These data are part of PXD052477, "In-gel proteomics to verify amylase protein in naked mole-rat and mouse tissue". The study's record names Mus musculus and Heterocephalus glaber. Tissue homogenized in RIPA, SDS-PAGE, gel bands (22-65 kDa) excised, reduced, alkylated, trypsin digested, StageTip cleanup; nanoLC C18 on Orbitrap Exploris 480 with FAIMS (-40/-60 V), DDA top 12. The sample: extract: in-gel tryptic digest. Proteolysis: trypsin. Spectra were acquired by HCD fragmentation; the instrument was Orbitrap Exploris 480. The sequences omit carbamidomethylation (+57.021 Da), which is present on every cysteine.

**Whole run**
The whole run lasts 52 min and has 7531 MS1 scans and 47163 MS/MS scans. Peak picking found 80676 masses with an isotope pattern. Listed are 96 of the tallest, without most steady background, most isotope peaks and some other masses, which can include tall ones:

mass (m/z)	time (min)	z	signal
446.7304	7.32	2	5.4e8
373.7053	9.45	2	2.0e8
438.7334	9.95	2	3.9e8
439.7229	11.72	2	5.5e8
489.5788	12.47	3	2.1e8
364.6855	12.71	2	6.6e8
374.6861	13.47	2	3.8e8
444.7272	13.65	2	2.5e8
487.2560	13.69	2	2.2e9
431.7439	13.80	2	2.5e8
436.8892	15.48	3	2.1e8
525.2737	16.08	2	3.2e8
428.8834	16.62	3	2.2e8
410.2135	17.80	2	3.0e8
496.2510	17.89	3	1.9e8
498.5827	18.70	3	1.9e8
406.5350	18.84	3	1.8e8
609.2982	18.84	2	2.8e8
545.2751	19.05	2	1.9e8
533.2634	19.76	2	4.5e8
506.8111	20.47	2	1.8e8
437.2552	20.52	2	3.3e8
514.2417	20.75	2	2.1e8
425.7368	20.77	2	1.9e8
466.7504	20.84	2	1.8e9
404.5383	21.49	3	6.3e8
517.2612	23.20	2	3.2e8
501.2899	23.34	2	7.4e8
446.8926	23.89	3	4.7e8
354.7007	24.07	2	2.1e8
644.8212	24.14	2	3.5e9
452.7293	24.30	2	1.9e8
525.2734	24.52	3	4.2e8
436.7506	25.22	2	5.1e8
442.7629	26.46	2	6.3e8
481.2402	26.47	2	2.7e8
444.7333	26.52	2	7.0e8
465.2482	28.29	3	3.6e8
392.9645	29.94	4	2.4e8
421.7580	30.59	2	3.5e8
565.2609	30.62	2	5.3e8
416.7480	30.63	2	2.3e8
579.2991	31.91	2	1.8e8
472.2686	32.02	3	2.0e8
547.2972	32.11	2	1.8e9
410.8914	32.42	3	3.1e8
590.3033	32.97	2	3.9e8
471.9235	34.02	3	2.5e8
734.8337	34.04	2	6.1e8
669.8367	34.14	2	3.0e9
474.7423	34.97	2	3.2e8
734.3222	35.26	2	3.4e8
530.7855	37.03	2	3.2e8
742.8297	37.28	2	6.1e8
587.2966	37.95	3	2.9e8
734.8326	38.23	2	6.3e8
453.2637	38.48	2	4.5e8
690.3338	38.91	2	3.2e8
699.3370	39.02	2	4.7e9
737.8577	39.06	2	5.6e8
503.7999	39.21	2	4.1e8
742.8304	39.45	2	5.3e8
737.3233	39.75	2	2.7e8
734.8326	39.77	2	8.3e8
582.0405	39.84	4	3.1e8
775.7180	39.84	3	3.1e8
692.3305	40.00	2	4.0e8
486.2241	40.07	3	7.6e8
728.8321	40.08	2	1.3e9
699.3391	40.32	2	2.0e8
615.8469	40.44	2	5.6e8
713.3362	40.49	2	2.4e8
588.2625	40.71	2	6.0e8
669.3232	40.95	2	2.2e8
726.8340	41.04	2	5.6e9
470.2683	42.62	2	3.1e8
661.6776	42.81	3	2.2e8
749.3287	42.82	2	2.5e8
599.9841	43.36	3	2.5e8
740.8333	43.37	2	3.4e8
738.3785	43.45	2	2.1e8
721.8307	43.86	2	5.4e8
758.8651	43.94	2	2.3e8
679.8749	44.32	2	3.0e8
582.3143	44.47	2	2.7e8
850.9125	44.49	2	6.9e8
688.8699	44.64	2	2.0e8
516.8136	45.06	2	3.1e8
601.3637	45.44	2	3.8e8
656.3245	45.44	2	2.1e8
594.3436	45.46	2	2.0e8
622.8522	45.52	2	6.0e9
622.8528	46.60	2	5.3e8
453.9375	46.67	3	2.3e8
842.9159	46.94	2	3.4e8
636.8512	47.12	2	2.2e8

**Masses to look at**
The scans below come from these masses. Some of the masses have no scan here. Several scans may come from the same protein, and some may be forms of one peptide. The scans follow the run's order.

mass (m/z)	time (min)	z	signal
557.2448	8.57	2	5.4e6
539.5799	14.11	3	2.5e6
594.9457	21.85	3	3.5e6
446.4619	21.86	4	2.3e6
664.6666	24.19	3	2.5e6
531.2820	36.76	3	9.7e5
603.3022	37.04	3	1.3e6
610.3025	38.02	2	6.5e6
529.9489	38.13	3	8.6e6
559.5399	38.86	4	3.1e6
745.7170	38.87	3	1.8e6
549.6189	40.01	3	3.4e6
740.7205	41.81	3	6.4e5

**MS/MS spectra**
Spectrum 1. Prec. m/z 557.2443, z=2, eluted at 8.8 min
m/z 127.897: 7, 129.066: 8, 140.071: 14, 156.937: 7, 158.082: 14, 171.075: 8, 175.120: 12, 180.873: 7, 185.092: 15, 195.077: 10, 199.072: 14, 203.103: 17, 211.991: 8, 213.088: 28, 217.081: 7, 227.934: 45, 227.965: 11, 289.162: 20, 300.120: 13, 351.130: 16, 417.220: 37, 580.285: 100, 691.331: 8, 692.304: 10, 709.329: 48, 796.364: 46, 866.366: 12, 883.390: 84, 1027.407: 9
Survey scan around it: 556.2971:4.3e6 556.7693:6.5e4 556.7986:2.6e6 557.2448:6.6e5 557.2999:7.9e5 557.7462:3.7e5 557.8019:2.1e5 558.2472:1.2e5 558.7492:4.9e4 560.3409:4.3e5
Putative peptide: ETSSEYQNR
Estimated probability: 0.99
Labelled peaks: 175.12 (y1+); 289.16 (y2+); 417.22 (y3+); 580.29 (y4+); 709.33 (y5+); 796.36 (y6+); 883.39 (y7+); 692.30 (y5-NH3+); 866.37 (y7-NH3+); 213.09 (b2-H2O+); 300.12 (b3-H2O+); 203.10 (a2+); 199.07 (int SE-H2O); 217.08 (int SE)

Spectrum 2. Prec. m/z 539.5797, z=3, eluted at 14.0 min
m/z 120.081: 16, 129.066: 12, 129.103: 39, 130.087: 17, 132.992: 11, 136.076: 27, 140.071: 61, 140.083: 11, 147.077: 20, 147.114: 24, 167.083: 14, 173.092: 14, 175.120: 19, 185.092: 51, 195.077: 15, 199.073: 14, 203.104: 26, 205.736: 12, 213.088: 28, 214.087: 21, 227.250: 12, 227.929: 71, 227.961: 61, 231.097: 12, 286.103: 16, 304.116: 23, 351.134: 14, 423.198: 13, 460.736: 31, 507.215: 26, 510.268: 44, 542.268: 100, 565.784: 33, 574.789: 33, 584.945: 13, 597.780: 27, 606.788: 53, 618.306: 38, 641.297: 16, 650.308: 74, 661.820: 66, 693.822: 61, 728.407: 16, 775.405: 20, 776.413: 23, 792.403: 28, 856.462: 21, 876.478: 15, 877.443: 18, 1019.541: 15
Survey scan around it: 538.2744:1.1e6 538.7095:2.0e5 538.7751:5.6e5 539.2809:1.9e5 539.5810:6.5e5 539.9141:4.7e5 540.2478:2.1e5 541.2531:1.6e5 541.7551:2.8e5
Putative peptide: ETSSEYQNRVM[Oxidation]EK
Estimated probability: 0.99
Labelled peaks: 147.11 (y1+); 423.20 (y3+); 792.40 (y6+); 460.74 (y7++); 542.27 (y8++); 606.79 (y9++); 650.31 (y10++); 693.82 (y11++); 231.10 (b2+); 597.78 (b10++); 129.10 (y1-H2O+); 130.09 (y1-NH3+); 728.41 (y6-CH4SO+); 856.46 (y7-CH4SO+); 510.27 (y8-CH4SO++); 574.79 (y9-CH4SO++); 618.31 (y10-CH4SO++); 641.30 (y10-H2O++); 661.82 (y11-CH4SO++); 213.09 (b2-H2O+); 203.10 (a2+); 286.10 (int SSE-H2O); 304.12 (int SSE); 136.08 (Imm-Y)

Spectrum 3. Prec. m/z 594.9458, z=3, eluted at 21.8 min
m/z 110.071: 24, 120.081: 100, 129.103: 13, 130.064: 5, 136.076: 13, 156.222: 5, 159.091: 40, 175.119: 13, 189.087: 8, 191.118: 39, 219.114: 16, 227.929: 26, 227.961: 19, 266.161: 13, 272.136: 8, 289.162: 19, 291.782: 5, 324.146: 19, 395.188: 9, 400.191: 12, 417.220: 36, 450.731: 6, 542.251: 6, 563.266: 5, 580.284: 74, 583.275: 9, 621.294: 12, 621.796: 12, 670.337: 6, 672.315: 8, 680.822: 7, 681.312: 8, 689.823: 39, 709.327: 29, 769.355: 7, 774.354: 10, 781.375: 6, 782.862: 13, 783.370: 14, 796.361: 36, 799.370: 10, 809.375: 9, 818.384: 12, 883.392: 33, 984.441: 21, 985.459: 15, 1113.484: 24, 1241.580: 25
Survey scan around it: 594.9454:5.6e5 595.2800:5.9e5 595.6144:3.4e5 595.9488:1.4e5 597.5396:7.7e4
Relative to scan 1, the neutral mass is about 669.34 Da heavier. The peaks in common include scan 1's y1+, y2+, y3+, y4+, y5+, y6+ and y7+.
Putative peptide: FAWHKETSSEYQNR
Estimated probability: 0.99
Labelled peaks: 175.12 (y1+); 289.16 (y2+); 417.22 (y3+); 580.28 (y4+); 709.33 (y5+); 796.36 (y6+); 883.39 (y7+); 984.44 (y8+); 1113.48 (y9+); 1241.58 (y10+); 621.29 (y10++); 689.82 (y11++); 782.86 (y12++); 818.38 (y13++); 219.11 (b2+); 542.25 (b4+); 272.14 (y2-NH3+); 680.82 (y11-H2O++); 681.31 (y11-NH3++); 774.35 (y12-NH3++); 809.38 (y13-H2O++); 781.38 (b6-H2O+); 191.12 (a2+); 189.09 (int TS); 266.16 (int HK); 324.15 (int WH); 110.07 (Imm-H); 120.08 (Imm-F); 136.08 (Imm-Y); 159.09 (Imm-W); 621.80 (y10++ 13C); 783.37 (y12++ 13C)

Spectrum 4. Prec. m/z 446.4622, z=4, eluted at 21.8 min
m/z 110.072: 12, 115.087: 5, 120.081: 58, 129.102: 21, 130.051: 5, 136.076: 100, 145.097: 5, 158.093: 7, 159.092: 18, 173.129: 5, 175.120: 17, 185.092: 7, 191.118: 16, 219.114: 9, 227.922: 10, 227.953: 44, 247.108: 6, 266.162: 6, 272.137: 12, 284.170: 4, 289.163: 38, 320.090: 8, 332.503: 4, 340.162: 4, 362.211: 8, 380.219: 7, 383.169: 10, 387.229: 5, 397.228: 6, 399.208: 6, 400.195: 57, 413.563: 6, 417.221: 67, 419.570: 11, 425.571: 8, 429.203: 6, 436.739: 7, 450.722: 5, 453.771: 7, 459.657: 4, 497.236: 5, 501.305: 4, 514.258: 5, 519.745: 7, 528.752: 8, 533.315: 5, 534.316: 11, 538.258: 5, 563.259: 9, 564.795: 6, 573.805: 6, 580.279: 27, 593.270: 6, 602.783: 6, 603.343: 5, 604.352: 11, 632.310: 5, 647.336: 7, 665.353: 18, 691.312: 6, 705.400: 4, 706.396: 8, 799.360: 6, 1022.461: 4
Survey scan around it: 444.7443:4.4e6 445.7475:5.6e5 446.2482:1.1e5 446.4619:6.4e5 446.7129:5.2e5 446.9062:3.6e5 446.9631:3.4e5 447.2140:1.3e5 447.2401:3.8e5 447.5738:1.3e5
The same neutral mass as scan 3, in a different charge state and at about the same time. The peaks in common include scan 3's b2+, y1+, y2+, y3+ and y4+.
Putative peptide: FAWHKETSSEYQNR
Estimated probability: 0.99
Labelled peaks: 175.12 (y1+); 289.16 (y2+); 417.22 (y3+); 580.28 (y4+); 219.11 (b2+); 400.20 (b6++); 450.72 (b7++); 158.09 (y1-NH3+); 272.14 (y2-NH3+); 399.21 (y3-H2O+); 563.26 (y4-NH3+); 691.31 (y5-H2O+); 528.75 (b9-H2O++); 593.27 (b10-H2O++); 191.12 (a2+); 266.16 (int HK); 110.07 (Imm-H); 120.08 (Imm-F); 136.08 (Imm-Y); 159.09 (Imm-W)

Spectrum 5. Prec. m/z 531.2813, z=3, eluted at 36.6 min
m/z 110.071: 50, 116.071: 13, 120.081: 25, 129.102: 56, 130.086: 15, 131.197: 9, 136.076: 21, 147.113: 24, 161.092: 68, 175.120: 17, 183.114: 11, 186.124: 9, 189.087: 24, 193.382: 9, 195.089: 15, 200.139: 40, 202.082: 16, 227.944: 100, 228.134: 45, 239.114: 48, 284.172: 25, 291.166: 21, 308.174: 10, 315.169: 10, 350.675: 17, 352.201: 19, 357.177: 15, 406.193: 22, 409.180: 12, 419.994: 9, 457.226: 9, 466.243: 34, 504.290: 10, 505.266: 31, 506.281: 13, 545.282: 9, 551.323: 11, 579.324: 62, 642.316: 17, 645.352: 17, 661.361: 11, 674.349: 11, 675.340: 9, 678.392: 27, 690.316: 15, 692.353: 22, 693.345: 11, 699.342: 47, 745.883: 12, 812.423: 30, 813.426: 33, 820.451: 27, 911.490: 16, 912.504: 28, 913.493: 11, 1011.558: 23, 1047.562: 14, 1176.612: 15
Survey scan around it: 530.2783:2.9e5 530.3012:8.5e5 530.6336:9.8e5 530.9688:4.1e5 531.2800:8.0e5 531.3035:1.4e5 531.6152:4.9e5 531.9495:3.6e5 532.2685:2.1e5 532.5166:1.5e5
Putative peptide: TSNLENIKFAW[Trp->Kynurenin]HK
Estimated probability: 0.90
Labelled peaks: 147.11 (y1+); 284.17 (y2+); 545.28 (y4+); 692.35 (y5+); 820.45 (y6+); 1176.61 (y9+); 645.35 (y10++); 745.88 (y12++); 189.09 (b2+); 1047.56 (b9+); 129.10 (y1-H2O+); 130.09 (y1-NH3+); 457.23 (y3-NH3+); 161.09 (a2+); 315.17 (int SNL); 357.18 (int NLE); 110.07 (Imm-H); 120.08 (Imm-F)

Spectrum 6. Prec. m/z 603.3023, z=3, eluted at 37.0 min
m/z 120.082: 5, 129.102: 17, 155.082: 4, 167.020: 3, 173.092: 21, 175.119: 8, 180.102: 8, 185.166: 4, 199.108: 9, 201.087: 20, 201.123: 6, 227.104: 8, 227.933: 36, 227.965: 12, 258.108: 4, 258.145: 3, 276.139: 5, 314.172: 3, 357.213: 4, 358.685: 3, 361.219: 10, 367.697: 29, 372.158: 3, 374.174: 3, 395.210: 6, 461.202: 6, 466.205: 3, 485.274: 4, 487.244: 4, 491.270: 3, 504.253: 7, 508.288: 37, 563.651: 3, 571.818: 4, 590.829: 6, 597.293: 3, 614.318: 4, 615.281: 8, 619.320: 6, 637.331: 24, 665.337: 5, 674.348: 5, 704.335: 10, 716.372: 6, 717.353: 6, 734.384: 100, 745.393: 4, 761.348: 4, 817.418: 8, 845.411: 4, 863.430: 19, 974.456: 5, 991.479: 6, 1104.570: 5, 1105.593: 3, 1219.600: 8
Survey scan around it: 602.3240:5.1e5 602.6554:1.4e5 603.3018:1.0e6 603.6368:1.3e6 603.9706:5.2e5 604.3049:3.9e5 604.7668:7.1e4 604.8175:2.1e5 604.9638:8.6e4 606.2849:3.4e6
Putative peptide: AEIM[Oxidation]KDLQEPEFSVR
Estimated probability: 0.99
Labelled peaks: 175.12 (y1+); 361.22 (y3+); 508.29 (y4+); 637.33 (y5+); 734.38 (y6+); 367.70 (y6++); 863.43 (y7+); 991.48 (y8+); 1104.57 (y9+); 1219.60 (y10+); 674.35 (y11++); 201.09 (b2+); 314.17 (b3+); 461.20 (b4+); 704.34 (b6+); 817.42 (b7+); 491.27 (y4-NH3+); 619.32 (y5-H2O+); 716.37 (y6-H2O+); 717.35 (y6-NH3+); 358.69 (y6-H2O++); 845.41 (y7-H2O+); 974.46 (y8-NH3+); 487.24 (y8-H2O++); 665.34 (y11-H2O++); 173.09 (a2+); 597.29 (prec-H2O+++); 199.11 (int EP-CO); 227.10 (int EP); 258.11 (int QE); 276.14 (int M[Oxidation]K); 357.21 (int KDL); 374.17 (int PEF); 485.27 (int KDLQ); 504.25 (int IM[Oxidation]KD); 120.08 (Imm-F)

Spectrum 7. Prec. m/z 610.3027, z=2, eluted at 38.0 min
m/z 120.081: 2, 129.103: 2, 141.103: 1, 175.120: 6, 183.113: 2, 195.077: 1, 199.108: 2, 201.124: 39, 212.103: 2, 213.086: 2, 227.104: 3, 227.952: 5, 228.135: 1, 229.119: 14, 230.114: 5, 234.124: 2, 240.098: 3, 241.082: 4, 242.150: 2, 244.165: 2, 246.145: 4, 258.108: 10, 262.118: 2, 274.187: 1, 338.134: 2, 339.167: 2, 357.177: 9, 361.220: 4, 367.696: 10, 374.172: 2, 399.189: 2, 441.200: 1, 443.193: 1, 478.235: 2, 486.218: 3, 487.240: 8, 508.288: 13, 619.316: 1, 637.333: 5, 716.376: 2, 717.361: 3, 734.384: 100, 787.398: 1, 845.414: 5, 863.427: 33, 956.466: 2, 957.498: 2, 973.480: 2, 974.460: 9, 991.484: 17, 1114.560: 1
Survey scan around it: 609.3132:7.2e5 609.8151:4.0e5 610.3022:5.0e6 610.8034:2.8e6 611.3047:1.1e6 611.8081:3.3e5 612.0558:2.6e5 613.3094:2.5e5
Against scan 6, the neutral mass is about 588.29 Da lighter. Recurring here: that scan's y1+, y3+, y4+, y5+, y6+, y6++, y7+ and y8+. Moved by the same mass: that scan's b7+ to 229.12 (b2+ here).
Putative peptide: DLQEPEFSVR
Estimated probability: 0.99
Labelled peaks: 175.12 (y1+); 274.19 (y2+); 361.22 (y3+); 508.29 (y4+); 637.33 (y5+); 734.38 (y6+); 367.70 (y6++); 863.43 (y7+); 991.48 (y8+); 229.12 (b2+); 357.18 (b3+); 486.22 (b4+); 619.32 (y5-H2O+); 716.38 (y6-H2O+); 717.36 (y6-NH3+); 845.41 (y7-H2O+); 973.48 (y8-H2O+); 974.46 (y8-NH3+); 487.24 (y8-H2O++); 339.17 (b3-H2O+); 201.12 (a2+); 199.11 (int EP-CO); 227.10 (int EP); 230.11 (int QE-CO); 240.10 (int QE-H2O); 242.15 (int LQ); 258.11 (int QE); 374.17 (int PEF); 120.08 (Imm-F)

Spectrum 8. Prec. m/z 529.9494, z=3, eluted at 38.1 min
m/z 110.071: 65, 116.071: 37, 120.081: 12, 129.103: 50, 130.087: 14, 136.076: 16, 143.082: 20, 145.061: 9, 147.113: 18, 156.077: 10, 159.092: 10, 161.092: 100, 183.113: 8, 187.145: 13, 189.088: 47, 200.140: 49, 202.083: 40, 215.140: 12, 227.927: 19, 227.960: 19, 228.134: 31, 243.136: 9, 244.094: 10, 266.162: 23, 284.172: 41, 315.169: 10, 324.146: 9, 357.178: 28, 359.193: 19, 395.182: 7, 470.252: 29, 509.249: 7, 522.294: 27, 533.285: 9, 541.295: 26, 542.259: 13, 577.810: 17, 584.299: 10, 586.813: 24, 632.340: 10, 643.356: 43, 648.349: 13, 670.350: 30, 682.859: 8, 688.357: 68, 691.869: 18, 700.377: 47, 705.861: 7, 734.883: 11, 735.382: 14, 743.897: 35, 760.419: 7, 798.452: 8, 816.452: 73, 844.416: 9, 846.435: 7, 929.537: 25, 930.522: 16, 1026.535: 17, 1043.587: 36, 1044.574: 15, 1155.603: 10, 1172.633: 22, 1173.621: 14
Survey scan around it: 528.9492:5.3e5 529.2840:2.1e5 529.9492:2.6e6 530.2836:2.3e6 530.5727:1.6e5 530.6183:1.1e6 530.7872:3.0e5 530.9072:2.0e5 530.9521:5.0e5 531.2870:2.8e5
Against scan 5, this peptide measures about 4.00 Da lighter. Shared peaks include scan 5's b2+, y1+ and y2+. Shifted by that mass, divided by the ion's charge: scan 5's y4+ to 541.30, y5+ to 688.36, y6+ to 816.45, y9+ to 1172.63, y10++ to 643.36.
Putative peptide: TSNLENIKFAWHK
Estimated probability: 0.99
Labelled peaks: 147.11 (y1+); 284.17 (y2+); 470.25 (y3+); 541.30 (y4+); 688.36 (y5+); 816.45 (y6+); 929.54 (y7+); 1043.59 (y8+); 522.29 (y8++); 1172.63 (y9+); 586.81 (y9++); 643.36 (y10++); 700.38 (y11++); 743.90 (y12++); 189.09 (b2+); 129.10 (y1-H2O+); 130.09 (y1-NH3+); 266.16 (y2-H2O+); 1155.60 (y9-NH3+); 577.81 (y9-H2O++); 691.87 (y11-NH3++); 734.88 (y12-H2O++); 735.38 (y12-NH3++); 161.09 (a2+); 200.14 (int NL-CO); 202.08 (int SN); 215.14 (int LE-CO); 228.13 (int NL); 243.14 (int LE); 244.09 (int EN); 315.17 (int SNL); 324.15 (int WH); 357.18 (int NLE); 395.18 (int AWH); 533.29 (int KFAW); 110.07 (Imm-H); 120.08 (Imm-F); 159.09 (Imm-W)

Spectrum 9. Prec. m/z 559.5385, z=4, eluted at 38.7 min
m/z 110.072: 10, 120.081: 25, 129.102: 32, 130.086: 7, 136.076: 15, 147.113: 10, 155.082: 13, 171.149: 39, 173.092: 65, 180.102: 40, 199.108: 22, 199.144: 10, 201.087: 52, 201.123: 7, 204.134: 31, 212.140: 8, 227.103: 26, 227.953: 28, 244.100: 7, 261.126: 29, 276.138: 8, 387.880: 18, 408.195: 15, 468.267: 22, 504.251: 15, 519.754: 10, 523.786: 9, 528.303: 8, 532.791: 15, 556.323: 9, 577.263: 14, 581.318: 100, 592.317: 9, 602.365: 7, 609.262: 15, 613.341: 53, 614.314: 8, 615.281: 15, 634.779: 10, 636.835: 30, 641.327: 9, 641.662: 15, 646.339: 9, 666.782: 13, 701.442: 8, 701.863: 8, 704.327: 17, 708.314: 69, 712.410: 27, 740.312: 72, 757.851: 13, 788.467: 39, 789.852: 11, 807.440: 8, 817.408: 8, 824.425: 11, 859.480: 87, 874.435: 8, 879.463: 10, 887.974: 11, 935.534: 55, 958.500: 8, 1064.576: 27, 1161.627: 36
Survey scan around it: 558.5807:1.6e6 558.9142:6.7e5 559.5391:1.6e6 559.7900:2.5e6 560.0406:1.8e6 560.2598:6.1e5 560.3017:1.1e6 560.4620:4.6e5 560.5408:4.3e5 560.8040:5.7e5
Compared with scan 6, this peptide measures about 427.24 Da heavier. Recurring here: that scan's b2+, b6+ and b7+. Shifted by that mass: that scan's y1+ to 602.37 (y5+ here), y3+ to 788.47 (y7+ here), y4+ to 935.53 (y8+ here), y5+ to 1064.58 (y9+ here), y6+ to 1161.63 (y10+ here).
Putative peptide: AEIM[Oxidation]KDLQEPEFSVRIEGK
Estimated probability: 0.99
Labelled peaks: 147.11 (y1+); 204.13 (y2+); 602.37 (y5+); 701.44 (y6+); 788.47 (y7+); 935.53 (y8+); 468.27 (y8++); 1064.58 (y9+); 532.79 (y9++); 1161.63 (y10+); 581.32 (y10++); 387.88 (y10+++); 887.97 (y15++); 592.32 (y15+++); 641.33 (y16+++); 201.09 (b2+); 704.33 (b6+); 817.41 (b7+); 129.10 (y1-H2O+); 130.09 (y1-NH3+); 523.79 (y9-H2O++); 636.84 (y11-H2O++); 879.46 (y15-NH3++); 173.09 (a2+); 199.11 (int EP-CO); 227.10 (int EP); 276.14 (int M[Oxidation]K); 504.25 (int IM[Oxidation]KD); 120.08 (Imm-F); 641.66 (y16+++ 13C)
Looks chimeric with: IM[Oxidation]FVGGPNIR/2 at m/z 560.30, with 261.13 (b2+); 408.20 (b3+); 556.32 (y5+); 613.34 (y6+); 712.41 (y7+); 859.48 (y8+)

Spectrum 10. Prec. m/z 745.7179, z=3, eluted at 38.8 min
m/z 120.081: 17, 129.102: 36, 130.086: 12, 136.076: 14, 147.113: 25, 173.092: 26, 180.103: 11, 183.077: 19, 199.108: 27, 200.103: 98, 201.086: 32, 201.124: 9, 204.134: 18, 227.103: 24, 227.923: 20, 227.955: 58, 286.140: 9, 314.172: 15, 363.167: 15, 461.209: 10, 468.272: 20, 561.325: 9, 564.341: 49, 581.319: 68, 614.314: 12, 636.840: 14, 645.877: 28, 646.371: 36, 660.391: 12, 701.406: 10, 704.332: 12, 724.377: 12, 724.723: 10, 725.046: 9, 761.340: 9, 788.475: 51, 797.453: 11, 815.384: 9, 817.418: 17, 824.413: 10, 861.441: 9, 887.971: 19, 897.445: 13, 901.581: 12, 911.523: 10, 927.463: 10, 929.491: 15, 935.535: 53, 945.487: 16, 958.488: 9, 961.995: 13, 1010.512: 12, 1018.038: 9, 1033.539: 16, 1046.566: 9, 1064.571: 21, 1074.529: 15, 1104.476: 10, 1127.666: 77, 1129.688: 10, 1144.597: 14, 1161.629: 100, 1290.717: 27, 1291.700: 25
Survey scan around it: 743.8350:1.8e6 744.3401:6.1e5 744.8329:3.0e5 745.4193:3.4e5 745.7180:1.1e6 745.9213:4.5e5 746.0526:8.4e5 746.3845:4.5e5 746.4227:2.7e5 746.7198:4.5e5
The same neutral mass as scan 9, in a different charge state and at about the same time. The peaks in common include that scan's y2+, y7+, y8+, y8++, y9+, y10+, y10++ and y15++.
Putative peptide: AEIM[Oxidation]KDLQEPEFSVRIEGK
Estimated probability: 0.99
Labelled peaks: 147.11 (y1+); 204.13 (y2+); 788.48 (y7+); 935.54 (y8+); 468.27 (y8++); 1064.57 (y9+); 1161.63 (y10+); 581.32 (y10++); 887.97 (y15++); 1018.04 (y17++); 201.09 (b2+); 314.17 (b3+); 461.21 (b4+); 704.33 (b6+); 817.42 (b7+); 945.49 (b8+); 1074.53 (b9+); 129.10 (y1-H2O+); 130.09 (y1-NH3+); 1046.57 (y9-H2O+); 1144.60 (y10-NH3+); 636.84 (y11-H2O++); 183.08 (b2-H2O+); 927.46 (b8-H2O+); 173.09 (a2+); 199.11 (int EP-CO); 227.10 (int EP); 120.08 (Imm-F)

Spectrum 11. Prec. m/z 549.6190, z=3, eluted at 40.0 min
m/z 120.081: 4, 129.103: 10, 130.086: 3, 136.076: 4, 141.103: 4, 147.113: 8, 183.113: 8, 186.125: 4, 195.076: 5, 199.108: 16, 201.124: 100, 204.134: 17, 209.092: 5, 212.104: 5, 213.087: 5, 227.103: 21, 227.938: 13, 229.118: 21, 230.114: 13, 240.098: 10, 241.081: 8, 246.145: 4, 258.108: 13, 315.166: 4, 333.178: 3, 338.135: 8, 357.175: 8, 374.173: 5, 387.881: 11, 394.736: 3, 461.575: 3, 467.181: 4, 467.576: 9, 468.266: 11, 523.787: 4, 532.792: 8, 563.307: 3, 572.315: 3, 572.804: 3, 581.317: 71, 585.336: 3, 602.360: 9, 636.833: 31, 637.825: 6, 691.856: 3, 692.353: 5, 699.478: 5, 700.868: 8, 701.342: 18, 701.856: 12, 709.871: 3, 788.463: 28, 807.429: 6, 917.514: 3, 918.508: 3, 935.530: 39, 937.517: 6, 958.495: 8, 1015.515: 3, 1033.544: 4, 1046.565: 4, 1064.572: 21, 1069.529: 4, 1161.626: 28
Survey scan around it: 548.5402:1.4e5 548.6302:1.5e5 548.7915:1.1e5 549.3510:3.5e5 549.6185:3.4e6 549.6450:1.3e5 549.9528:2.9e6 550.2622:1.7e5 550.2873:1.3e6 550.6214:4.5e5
Relative to scan 7, this peptide measures about 427.24 Da heavier. Recurring here: that scan's b2+ and b3+. Moved by the same mass: that scan's y1+ to 602.36 (y5+ here), y3+ to 788.46 (y7+ here), y4+ to 935.53 (y8+ here), y5+ to 1064.57 (y9+ here), y6+ to 1161.63 (y10+ here).
Putative peptide: DLQEPEFSVRIEGK
Estimated probability: 0.99
Labelled peaks: 147.11 (y1+); 204.13 (y2+); 333.18 (y3+); 602.36 (y5+); 788.46 (y7+); 394.74 (y7++); 935.53 (y8+); 468.27 (y8++); 1064.57 (y9+); 532.79 (y9++); 1161.63 (y10+); 581.32 (y10++); 709.87 (y12++); 229.12 (b2+); 357.18 (b3+); 129.10 (y1-H2O+); 130.09 (y1-NH3+); 186.13 (y2-H2O+); 315.17 (y3-H2O+); 585.34 (y5-NH3+); 917.51 (y8-H2O+); 918.51 (y8-NH3+); 1046.57 (y9-H2O+); 523.79 (y9-H2O++); 572.32 (y10-H2O++); 572.80 (y10-NH3++); 636.83 (y11-H2O++); 700.87 (y12-H2O++); 201.12 (a2+); 199.11 (int EP-CO); 209.09 (int EP-H2O); 227.10 (int EP); 230.11 (int QE-CO); 240.10 (int QE-H2O); 258.11 (int QE); 374.17 (int PEF); 120.08 (Imm-F)

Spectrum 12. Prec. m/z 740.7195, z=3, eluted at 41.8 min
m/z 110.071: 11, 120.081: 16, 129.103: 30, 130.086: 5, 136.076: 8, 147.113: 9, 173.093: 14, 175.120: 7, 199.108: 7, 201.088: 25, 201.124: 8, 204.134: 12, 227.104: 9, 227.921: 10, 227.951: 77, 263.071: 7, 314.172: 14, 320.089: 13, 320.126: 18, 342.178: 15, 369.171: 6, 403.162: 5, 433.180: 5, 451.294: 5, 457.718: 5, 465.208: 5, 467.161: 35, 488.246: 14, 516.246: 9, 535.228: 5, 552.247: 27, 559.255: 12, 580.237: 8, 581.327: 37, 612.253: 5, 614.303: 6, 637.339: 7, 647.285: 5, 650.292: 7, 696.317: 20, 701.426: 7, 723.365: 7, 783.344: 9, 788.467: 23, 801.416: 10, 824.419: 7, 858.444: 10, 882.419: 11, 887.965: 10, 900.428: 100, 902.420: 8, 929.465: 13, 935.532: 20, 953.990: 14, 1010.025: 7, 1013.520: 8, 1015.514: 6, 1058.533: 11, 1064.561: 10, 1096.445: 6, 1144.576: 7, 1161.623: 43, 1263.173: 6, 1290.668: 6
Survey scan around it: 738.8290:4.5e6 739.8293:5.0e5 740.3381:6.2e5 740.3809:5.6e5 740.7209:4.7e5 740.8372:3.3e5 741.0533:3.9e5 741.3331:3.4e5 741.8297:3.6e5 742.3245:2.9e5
Putative peptide: AEIMKDLQEPEFSVRIEGK with an M+1 precursor
Estimated probability: 0.99
Labelled peaks: 147.11 (y1+); 204.13 (y2+); 701.43 (y6+); 788.47 (y7+); 935.53 (y8+); 1064.56 (y9+); 1161.62 (y10+); 581.33 (y10++); 1290.67 (y11+); 887.97 (y15++); 1010.03 (y17++); 201.09 (b2+); 314.17 (b3+); 801.42 (b7+); 929.47 (b8+); 1058.53 (b9+); 129.10 (y1-H2O+); 130.09 (y1-NH3+); 173.09 (a2+); 120.08 (Imm-F)

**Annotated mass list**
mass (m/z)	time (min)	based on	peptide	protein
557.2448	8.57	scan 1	ETSSEYQNR	Hnmt
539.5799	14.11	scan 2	ETSSEYQNRVM[Oxidation]EK	Hnmt
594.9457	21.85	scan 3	FAWHKETSSEYQNR	Hnmt
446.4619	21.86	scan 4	FAWHKETSSEYQNR	Hnmt
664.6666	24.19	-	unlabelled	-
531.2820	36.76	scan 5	TSNLENIKFAW[Trp->Kynurenin]HK	Hnmt
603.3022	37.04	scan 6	AEIM[Oxidation]KDLQEPEFSVR	Hnmt
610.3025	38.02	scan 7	DLQEPEFSVR	Hnmt
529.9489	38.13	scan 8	TSNLENIKFAWHK	Hnmt
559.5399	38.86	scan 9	AEIM[Oxidation]KDLQEPEFSVRIEGK	Hnmt
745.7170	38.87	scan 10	AEIM[Oxidation]KDLQEPEFSVRIEGK	Hnmt
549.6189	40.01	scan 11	DLQEPEFSVRIEGK	Hnmt
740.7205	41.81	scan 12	AEIMKDLQEPEFSVRIEGK with an M+1 precursor	Hnmt

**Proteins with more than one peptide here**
- Scans 1, 2, 3, 4, 5, 6, 7, 8, 9, 10, 11 and 12: 8 peptides of Histamine N-methyltransferase (Hnmt, A0AAX6RA49, Heterocephalus glaber). These scans cover residues 117-142 and 272-290 of its 304 residues.